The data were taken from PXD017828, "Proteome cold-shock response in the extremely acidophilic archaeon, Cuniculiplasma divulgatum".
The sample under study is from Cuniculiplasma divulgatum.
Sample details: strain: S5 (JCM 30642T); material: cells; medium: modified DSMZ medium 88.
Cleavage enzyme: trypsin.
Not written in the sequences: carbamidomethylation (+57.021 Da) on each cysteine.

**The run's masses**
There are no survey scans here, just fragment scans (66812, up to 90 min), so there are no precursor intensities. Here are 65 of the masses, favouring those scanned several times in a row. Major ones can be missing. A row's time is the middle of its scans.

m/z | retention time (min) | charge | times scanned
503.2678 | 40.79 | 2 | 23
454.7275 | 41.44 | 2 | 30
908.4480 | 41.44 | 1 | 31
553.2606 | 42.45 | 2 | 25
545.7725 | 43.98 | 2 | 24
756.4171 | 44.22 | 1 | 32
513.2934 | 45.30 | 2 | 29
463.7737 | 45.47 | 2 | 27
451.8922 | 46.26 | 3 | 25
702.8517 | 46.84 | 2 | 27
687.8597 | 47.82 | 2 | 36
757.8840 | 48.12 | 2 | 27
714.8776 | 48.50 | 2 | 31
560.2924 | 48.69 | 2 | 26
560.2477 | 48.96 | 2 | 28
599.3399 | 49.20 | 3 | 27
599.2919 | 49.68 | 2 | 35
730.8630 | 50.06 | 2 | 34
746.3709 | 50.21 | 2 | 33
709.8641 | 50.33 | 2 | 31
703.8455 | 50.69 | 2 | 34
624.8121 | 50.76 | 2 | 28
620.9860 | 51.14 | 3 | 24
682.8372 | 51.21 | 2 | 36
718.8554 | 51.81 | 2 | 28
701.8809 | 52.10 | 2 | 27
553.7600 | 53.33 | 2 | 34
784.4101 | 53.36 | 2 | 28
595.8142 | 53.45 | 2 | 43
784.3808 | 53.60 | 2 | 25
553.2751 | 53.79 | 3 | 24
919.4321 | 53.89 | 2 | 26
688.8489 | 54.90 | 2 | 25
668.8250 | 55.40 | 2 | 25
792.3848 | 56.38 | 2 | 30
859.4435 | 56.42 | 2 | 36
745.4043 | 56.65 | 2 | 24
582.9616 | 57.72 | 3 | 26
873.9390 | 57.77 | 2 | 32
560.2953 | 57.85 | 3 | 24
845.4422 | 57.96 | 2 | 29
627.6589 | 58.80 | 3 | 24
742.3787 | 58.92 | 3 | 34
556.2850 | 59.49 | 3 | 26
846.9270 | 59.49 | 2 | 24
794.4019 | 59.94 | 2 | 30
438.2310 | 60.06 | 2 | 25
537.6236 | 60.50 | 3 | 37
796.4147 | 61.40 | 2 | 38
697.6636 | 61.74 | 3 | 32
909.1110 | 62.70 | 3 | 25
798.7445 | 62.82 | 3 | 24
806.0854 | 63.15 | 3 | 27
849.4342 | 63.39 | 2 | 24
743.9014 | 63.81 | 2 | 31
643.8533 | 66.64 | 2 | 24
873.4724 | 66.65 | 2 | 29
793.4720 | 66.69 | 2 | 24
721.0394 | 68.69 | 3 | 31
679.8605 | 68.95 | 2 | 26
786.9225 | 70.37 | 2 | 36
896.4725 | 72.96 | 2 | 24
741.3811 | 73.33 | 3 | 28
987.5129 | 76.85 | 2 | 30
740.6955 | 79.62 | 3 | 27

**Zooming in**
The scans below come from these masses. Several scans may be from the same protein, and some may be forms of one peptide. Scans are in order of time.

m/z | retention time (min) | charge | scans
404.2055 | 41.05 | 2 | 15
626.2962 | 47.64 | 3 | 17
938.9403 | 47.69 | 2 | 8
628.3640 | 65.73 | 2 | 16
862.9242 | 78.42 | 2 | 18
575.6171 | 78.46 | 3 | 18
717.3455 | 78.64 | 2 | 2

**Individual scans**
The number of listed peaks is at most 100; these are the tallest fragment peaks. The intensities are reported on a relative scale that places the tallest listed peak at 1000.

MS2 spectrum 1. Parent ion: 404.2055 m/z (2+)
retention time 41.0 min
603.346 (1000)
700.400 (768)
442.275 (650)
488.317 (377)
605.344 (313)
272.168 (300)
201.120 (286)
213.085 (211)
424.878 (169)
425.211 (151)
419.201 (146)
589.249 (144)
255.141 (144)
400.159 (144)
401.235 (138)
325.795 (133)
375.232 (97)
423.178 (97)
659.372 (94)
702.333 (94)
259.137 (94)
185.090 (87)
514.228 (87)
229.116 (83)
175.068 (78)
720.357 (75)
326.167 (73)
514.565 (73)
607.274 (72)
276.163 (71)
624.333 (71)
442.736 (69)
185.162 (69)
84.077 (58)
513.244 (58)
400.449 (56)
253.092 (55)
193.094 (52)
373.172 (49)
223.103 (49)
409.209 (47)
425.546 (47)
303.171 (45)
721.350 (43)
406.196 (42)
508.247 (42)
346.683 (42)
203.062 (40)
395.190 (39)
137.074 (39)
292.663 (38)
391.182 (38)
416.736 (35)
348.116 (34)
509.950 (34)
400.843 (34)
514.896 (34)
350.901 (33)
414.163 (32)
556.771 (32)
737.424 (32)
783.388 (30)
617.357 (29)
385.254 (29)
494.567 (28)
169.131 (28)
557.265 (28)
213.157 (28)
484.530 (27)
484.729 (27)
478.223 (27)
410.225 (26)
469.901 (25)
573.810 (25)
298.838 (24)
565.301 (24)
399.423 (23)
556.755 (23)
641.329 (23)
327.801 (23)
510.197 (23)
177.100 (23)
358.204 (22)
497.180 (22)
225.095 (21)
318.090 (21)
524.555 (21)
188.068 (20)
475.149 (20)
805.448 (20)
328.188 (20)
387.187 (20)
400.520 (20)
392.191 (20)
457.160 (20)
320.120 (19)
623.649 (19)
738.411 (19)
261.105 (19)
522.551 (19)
Top candidate: DSYGIPR, 99%
Fragment ions:
175.068 → a2
203.062 → b2
255.141 → y2-NH3
272.168 → y2
303.171 → y5++
346.683 → y6++
348.116 → b3-H2O
385.254 → y3
395.190 → parent-H2O++
442.275 → y4
605.344 → y5

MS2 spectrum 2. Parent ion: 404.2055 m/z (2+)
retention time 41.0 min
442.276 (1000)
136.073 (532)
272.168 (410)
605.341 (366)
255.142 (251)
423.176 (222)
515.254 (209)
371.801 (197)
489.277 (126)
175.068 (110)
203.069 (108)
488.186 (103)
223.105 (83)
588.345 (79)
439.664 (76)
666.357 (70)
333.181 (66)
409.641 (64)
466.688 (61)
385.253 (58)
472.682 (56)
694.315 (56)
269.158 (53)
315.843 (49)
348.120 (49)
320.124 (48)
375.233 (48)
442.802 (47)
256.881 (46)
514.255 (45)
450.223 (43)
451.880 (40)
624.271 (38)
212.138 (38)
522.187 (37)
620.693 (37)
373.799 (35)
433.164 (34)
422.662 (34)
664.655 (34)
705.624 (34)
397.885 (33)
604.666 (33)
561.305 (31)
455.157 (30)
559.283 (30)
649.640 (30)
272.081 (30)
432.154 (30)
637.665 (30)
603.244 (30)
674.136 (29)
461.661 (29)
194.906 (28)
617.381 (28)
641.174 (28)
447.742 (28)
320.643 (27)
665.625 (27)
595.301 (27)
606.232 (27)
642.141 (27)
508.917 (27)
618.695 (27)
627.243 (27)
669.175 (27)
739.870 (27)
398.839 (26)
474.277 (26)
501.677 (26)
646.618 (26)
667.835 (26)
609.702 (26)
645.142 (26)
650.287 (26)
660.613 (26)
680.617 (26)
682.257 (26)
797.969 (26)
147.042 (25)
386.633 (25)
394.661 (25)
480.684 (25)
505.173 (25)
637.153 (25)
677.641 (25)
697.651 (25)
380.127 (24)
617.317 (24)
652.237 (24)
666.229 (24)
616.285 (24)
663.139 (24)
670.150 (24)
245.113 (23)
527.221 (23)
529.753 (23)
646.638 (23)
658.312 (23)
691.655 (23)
The same precursor as scan 1 and at about the same time. The peaks in common include that scan's b2, y2, y3, y4 and y5.
Top candidate: DSYGIPR, 95%
Fragment ions:
203.069 → b2
255.142 → y2-NH3
272.168 → y2
348.120 → b3-H2O
385.253 → y3
442.276 → y4
605.341 → y5

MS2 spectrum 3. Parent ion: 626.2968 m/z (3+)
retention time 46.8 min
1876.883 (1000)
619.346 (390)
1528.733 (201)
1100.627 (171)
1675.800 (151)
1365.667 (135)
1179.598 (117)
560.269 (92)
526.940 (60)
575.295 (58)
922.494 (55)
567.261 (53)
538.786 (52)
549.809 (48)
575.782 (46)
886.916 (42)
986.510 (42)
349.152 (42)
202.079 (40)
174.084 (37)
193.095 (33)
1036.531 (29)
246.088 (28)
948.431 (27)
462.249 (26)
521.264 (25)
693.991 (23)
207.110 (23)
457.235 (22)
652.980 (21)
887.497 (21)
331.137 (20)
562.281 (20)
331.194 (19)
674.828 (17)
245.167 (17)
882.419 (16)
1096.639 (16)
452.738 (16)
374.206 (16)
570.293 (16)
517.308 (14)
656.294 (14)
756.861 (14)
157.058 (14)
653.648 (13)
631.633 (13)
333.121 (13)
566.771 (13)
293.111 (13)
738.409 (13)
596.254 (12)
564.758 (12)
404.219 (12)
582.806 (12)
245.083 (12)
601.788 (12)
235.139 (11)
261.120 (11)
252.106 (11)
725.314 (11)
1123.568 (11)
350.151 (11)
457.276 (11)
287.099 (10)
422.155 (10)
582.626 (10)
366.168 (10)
Top candidate: NSFYGANHNWVQQSPK, 90%
Fragment ions:
331.137 → b3-H2O
349.152 → b3
562.281 → y9++
570.293 → y5-NH3
596.254 → b10++
674.828 → y12-NH3++
986.510 → y8
1123.568 → y9
1365.667 → y12
1528.733 → y13
1675.800 → y14
1876.883 → parent

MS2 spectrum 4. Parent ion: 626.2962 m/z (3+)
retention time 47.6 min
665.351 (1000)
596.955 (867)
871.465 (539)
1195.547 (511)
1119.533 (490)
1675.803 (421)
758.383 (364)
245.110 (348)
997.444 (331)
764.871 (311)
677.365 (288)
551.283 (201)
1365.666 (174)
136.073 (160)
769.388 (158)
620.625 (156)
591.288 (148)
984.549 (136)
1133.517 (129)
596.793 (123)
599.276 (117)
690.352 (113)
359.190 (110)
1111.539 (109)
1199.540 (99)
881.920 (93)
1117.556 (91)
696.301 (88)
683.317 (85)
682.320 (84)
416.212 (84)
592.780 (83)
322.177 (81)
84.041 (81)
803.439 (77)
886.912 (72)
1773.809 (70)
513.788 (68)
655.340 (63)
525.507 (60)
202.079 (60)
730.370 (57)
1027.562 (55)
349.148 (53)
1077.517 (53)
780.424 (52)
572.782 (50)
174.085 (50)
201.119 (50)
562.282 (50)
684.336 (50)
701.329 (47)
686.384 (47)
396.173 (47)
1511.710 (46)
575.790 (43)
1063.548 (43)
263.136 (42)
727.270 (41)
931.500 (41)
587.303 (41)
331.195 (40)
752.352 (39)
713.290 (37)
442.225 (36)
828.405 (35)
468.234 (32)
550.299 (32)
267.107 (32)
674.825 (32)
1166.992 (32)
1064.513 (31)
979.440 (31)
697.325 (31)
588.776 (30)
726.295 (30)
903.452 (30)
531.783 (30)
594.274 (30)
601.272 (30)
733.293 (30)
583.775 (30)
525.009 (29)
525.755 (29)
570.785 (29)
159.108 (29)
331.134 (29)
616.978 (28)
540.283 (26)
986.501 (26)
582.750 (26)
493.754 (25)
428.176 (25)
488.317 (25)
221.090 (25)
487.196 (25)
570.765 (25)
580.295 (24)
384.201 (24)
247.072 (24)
Same precursor as scan 3. The peaks in common include scan 3's b3, y8, y9++, y12 and y14.
Top candidate: NSFYGANHNWVQQSPK, 99%
Fragment ions:
136.073 → imm. Y
174.085 → a2
202.079 → b2
331.134 → b3-H2O
331.195 → y3
349.148 → b3
442.225 → y4-NH3
493.754 → y8++
562.282 → y9++
587.303 → y5
620.625 → parent-NH3+++
674.825 → y12-NH3++
686.384 → y6
764.871 → y13++
881.920 → y15++
986.501 → y8
1365.666 → y12
1511.710 → y13-NH3
1675.803 → y14

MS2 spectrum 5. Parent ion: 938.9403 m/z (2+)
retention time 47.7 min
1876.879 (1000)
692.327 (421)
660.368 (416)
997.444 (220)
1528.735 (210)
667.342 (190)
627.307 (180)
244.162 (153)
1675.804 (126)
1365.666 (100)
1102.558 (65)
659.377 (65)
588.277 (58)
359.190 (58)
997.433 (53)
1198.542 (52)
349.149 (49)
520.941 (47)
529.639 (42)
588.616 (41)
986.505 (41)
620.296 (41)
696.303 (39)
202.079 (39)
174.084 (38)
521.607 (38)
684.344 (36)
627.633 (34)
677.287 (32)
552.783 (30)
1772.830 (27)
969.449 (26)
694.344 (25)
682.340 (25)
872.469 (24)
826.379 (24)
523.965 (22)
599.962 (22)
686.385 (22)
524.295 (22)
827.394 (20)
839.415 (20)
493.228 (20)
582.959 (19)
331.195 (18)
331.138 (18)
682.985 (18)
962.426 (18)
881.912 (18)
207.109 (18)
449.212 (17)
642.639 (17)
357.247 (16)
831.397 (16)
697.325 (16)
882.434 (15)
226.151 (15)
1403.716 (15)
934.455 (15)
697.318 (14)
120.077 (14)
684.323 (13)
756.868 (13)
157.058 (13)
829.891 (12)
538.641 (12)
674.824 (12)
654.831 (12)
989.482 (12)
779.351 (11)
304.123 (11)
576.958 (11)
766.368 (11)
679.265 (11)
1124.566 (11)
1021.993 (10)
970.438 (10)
The same neutral mass as scan 4, in a different charge state and at about the same time. Shared peaks include that scan's b2, b3, y3, y6, y8, y12, y14 and y15++.
Top candidate: NSFYGANHNWVQQSPK, 99%
Fragment ions:
174.084 → a2
202.079 → b2
244.162 → y2
331.138 → b3-H2O
331.195 → y3
349.149 → b3
654.831 → y11++
674.824 → y12-NH3++
686.385 → y6
829.891 → y14-NH3++
872.469 → y7
881.912 → y15++
986.505 → y8
1365.666 → y12
1528.735 → y13
1675.804 → y14
1876.879 → parent

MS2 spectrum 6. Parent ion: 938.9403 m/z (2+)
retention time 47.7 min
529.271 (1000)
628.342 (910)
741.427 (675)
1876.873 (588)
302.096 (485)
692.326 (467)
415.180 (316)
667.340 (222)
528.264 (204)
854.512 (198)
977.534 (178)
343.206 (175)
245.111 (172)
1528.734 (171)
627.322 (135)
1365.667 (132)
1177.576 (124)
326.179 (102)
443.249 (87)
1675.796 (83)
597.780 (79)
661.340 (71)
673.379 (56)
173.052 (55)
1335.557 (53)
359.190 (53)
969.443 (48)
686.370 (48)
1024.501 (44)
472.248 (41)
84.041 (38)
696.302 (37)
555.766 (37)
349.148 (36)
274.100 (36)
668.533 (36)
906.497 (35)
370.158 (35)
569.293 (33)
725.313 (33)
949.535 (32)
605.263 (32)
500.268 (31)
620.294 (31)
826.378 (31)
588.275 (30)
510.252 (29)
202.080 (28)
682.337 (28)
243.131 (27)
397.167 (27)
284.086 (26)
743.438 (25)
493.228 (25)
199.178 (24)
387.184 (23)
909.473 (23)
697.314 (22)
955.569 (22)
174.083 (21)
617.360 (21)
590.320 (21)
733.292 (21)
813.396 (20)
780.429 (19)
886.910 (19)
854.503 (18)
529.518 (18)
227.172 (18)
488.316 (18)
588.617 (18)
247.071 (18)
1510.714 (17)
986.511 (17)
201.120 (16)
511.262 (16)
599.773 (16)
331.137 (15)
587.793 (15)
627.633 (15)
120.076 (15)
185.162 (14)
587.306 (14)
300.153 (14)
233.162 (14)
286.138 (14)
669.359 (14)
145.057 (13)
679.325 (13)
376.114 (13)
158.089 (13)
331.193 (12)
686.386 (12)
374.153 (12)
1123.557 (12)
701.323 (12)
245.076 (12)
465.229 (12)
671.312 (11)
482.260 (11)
The same precursor as scan 5 and at about the same time. Shared peaks include that scan's b2, b3, y3, y6, y8, y12, y13 and y14.
Top candidate: NSFYGANHNWVQQSPK, 90%
Fragment ions:
202.080 → b2
331.137 → b3-H2O
331.193 → y3
349.148 → b3
569.293 → y5-H2O
587.306 → y5
669.359 → y6-NH3
686.386 → y6
986.511 → y8
1123.557 → y9
1365.667 → y12
1510.714 → y13-H2O
1528.734 → y13
1675.796 → y14
1876.873 → parent

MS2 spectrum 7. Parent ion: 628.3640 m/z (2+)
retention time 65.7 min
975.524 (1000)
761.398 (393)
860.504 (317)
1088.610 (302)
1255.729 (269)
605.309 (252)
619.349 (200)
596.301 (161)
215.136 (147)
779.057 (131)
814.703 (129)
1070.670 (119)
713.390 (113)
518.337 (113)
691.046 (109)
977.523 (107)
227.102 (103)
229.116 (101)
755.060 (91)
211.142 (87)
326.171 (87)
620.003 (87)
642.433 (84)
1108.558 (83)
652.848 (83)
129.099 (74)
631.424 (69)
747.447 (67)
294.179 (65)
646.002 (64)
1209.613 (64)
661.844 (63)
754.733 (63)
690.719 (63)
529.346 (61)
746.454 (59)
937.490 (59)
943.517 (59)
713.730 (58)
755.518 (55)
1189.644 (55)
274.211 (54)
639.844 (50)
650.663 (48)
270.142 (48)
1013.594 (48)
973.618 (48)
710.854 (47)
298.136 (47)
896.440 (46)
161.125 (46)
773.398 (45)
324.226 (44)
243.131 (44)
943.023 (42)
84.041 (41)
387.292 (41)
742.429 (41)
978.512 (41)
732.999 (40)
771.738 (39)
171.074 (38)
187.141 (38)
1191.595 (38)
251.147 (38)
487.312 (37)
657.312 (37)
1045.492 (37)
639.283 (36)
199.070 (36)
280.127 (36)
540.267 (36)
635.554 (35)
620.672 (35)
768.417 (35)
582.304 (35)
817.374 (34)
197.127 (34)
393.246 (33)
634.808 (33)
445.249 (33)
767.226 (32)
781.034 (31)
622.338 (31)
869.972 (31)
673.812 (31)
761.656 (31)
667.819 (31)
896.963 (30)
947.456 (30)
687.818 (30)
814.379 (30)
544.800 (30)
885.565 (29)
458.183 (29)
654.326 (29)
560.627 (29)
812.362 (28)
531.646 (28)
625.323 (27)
Top candidate: ELEEIIIQLR, 90%
Fragment ions:
215.136 → a2
243.131 → b2
529.346 → y4
596.301 → b5-H2O
642.433 → y5
755.518 → y6
1013.594 → y8
1255.729 → parent

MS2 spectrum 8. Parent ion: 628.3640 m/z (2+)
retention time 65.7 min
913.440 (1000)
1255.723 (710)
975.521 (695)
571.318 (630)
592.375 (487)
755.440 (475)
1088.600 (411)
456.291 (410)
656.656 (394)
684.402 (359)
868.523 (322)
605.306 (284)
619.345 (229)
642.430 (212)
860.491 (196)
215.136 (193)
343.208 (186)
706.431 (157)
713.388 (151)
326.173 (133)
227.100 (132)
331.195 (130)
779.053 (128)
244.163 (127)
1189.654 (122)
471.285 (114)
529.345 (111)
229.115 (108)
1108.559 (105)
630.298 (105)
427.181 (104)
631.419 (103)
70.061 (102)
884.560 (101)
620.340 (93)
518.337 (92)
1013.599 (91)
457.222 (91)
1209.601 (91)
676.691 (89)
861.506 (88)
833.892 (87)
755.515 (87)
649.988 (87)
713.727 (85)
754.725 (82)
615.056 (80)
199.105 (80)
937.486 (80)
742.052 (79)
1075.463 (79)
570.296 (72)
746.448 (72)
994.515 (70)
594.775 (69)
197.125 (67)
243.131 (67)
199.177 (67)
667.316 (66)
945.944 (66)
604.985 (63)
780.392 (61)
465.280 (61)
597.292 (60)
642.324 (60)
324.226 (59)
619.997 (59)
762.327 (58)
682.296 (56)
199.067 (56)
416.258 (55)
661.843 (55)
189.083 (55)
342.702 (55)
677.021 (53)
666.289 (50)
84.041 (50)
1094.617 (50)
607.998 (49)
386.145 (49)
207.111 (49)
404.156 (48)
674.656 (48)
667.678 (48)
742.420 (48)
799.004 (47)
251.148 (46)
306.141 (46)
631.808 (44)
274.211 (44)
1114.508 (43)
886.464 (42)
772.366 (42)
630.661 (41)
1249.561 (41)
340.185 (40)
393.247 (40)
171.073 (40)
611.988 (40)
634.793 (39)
The same precursor as scan 7 and at about the same time. The peaks in common include scan 7's b2, y4, y5, y6 and y8.
Top candidate: ELEEIIIQLR, 90%
Fragment ions:
215.136 → a2
243.131 → b2
416.258 → y3
529.345 → y4
642.430 → y5
755.515 → y6
884.560 → y7
1013.599 → y8
1255.723 → parent

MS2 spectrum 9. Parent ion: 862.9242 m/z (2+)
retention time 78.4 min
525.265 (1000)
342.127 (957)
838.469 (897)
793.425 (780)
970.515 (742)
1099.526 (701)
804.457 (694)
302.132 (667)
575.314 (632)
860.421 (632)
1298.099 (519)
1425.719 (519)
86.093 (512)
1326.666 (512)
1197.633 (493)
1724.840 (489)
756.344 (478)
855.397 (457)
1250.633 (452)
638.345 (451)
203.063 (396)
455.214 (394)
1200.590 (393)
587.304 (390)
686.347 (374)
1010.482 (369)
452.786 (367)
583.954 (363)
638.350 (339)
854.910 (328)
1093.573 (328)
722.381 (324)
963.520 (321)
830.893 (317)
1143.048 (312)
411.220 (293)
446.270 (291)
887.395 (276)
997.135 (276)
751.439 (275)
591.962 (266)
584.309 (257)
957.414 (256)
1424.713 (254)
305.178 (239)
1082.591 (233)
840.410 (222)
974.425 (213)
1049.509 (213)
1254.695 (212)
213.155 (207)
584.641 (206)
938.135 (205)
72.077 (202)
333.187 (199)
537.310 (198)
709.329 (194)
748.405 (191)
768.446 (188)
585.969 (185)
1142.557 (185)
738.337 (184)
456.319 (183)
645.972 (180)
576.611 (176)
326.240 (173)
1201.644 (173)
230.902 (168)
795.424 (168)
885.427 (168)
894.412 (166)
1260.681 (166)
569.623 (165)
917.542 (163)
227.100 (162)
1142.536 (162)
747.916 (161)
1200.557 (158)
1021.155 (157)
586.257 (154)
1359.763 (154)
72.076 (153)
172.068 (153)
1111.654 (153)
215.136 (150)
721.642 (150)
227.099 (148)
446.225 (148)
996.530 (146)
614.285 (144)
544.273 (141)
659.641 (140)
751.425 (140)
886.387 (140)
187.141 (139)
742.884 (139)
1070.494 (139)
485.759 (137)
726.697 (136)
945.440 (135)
Top candidate: SDVPEDLMSLINTYK, 99%
Fragment ions:
203.063 → b2
302.132 → b3
411.220 → y3
455.214 → internal-PEDL
525.265 → y4
586.257 → internal-PEDLM
638.350 → y5
738.337 → b7-H2O
751.439 → y6
756.344 → b7
838.469 → y7
887.395 → b8
974.425 → b9
1082.591 → y9
1197.633 → y10
1200.590 → b11
1326.666 → y11
1724.840 → parent

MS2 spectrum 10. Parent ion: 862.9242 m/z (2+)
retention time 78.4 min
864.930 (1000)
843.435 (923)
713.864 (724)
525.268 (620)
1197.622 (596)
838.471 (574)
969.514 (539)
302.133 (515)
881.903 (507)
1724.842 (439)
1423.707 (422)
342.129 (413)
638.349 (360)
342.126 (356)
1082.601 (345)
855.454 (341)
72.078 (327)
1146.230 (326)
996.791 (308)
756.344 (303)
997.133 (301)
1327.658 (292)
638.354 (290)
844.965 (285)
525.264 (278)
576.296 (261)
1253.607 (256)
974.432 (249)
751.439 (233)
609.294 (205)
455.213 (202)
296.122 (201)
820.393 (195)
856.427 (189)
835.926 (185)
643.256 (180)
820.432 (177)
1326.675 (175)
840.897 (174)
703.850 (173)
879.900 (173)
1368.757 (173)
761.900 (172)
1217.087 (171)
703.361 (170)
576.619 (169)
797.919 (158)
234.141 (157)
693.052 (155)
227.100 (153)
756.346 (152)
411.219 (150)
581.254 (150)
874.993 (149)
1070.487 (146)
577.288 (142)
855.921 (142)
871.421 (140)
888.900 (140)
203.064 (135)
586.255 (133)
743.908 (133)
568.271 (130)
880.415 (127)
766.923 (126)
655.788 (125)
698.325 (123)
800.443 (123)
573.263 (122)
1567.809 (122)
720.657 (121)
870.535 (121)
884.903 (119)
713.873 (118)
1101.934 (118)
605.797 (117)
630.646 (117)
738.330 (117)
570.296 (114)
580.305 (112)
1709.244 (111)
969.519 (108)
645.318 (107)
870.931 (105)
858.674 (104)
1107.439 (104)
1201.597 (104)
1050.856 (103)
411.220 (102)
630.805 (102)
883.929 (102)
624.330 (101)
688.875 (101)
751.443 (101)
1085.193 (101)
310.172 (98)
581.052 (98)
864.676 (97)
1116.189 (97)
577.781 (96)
The same precursor as scan 9 and at about the same time. Recurring here: scan 9's y3, y4, y5, y6, y7, y9, y10 and y11.
Top candidate: SDVPEDLMSLINTYK, 99%
Fragment ions:
203.064 → b2
302.133 → b3
310.172 → y2
342.129 → internal-PED
411.220 → y3
455.213 → internal-PEDL
525.268 → y4
586.255 → internal-PEDLM
638.349 → y5
643.256 → b6
703.361 → y12-H2O++
703.850 → y12-NH3++
738.330 → b7-H2O
751.439 → y6
756.344 → b7
761.900 → y13++
838.471 → y7
969.514 → y8
974.432 → b9
1082.601 → y9
1197.622 → y10
1326.675 → y11
1423.707 → y12
1724.842 → parent

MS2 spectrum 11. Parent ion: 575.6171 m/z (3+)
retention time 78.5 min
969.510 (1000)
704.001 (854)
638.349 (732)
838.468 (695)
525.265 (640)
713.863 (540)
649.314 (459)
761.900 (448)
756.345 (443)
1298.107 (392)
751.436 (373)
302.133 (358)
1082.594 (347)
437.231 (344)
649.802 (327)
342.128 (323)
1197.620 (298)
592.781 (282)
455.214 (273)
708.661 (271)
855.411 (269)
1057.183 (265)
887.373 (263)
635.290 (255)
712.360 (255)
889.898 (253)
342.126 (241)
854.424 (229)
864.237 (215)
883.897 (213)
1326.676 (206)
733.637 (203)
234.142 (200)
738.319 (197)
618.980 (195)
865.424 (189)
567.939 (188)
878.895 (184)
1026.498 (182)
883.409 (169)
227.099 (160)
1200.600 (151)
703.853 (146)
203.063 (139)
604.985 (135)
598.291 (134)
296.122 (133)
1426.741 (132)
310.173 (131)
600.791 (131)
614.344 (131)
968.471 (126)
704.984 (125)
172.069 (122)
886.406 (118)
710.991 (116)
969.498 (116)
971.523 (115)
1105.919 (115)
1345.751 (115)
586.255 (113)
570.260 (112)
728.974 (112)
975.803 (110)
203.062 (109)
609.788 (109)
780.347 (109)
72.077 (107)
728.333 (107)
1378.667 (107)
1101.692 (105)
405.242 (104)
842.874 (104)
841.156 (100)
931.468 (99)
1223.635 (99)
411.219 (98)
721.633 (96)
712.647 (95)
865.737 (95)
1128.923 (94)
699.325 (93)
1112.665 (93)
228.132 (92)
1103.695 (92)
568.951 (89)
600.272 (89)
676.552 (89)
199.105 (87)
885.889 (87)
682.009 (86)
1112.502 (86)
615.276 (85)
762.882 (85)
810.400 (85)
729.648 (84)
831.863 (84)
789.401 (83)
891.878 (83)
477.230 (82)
The same neutral mass as scan 9, in a different charge state and at about the same time. Shared peaks include scan 9's y3, y4, y5, y6, y7, y9, y10 and y11.
Top candidate: SDVPEDLMSLINTYK, 99%
Fragment ions:
203.063 → b2
302.133 → b3
310.173 → y2
342.128 → internal-PED
411.219 → y3
455.214 → internal-PEDL
525.265 → y4
586.255 → internal-PEDLM
638.349 → y5
703.853 → y12-NH3++
712.360 → y12++
738.319 → b7-H2O
751.436 → y6
756.345 → b7
761.900 → y13++
810.400 → y14-H2O++
838.468 → y7
887.373 → b8
969.510 → y8
1082.594 → y9
1197.620 → y10
1200.600 → b11
1326.676 → y11

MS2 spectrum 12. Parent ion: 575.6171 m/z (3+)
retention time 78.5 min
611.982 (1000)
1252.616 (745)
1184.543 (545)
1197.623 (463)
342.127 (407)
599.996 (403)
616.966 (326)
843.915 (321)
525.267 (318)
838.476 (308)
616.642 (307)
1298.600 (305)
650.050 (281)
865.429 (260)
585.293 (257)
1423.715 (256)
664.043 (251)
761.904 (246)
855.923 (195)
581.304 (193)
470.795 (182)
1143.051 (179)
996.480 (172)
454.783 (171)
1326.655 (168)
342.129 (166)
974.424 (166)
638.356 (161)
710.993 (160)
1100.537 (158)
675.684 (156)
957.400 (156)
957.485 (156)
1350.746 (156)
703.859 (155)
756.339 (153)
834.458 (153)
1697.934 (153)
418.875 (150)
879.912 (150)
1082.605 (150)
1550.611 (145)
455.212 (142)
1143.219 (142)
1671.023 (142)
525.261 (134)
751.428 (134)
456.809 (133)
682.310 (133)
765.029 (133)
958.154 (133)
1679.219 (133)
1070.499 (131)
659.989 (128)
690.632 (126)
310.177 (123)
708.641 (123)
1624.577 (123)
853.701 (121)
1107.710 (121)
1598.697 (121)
The same precursor as scan 11 and at about the same time. Recurring here: scan 11's y4, y5, y6, y7, y9, y10, y11 and y13++.
Top candidate: SDVPEDLMSLINTYK, 99%
Fragment ions:
310.177 → y2
342.129 → internal-PED
455.212 → internal-PEDL
525.267 → y4
638.356 → y5
703.859 → y12-NH3++
751.428 → y6
756.339 → b7
761.904 → y13++
838.476 → y7
974.424 → b9
1082.605 → y9
1197.623 → y10
1326.655 → y11
1423.715 → y12

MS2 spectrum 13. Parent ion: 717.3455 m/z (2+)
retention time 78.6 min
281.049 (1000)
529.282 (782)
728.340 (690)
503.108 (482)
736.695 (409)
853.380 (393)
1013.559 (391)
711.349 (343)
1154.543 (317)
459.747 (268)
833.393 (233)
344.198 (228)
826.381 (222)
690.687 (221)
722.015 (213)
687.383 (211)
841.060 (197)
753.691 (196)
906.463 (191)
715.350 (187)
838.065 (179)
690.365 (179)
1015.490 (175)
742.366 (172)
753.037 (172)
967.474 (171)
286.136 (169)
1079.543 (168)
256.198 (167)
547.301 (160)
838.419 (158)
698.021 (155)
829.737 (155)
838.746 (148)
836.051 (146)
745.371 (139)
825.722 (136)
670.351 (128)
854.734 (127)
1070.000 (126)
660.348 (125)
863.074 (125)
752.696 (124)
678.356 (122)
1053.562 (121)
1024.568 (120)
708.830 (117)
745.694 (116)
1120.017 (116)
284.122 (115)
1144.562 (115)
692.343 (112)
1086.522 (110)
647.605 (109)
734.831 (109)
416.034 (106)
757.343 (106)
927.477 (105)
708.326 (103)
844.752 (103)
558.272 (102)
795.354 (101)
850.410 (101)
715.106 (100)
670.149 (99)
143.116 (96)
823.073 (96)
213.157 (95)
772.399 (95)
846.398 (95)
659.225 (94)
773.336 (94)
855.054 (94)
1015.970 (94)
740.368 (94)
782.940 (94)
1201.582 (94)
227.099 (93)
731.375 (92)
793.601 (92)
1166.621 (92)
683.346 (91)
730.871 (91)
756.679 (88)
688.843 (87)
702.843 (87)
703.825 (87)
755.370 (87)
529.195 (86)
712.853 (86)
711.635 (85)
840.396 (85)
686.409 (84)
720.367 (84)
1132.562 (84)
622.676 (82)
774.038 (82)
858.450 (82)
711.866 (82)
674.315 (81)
Top candidate: SDVPEDLMSLINT, 40%
Fragment ions:
284.122 → b3-H2O
547.301 → y5
660.348 → y6-H2O
678.356 → y6
708.830 → parent-NH3++
906.463 → y8
1132.562 → y10

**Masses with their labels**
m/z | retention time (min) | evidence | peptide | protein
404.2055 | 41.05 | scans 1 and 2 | DSYGIPR | 30S ribosomal protein S15 (A0A1N5VCZ1)
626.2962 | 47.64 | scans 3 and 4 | NSFYGANHNWVQQSPK | 30S ribosomal protein S15 (A0A1N5VCZ1)
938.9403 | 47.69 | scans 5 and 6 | NSFYGANHNWVQQSPK | 30S ribosomal protein S15 (A0A1N5VCZ1)
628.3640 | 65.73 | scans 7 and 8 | ELEEIIIQLR | 30S ribosomal protein S15 (A0A1N5VCZ1)
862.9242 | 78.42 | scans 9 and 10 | SDVPEDLMSLINTYK | 30S ribosomal protein S15 (A0A1N5VCZ1)
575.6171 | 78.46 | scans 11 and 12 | SDVPEDLMSLINTYK | 30S ribosomal protein S15 (A0A1N5VCZ1)
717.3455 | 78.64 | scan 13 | SDVPEDLMSLINT (only a guess) | 30S ribosomal protein S15 (A0A1N5VCZ1), if the peptide is right

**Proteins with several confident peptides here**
- Scans 1, 2, 3, 4, 5, 6, 7, 8, 9, 10, 11 and 12: 4 peptides of 30S ribosomal protein S15 (CPM_1318, A0A1N5VCZ1). These scans cover residues 16-41, 56-62 and 82-96 of its 146 residues. Scan 13 may belong here too.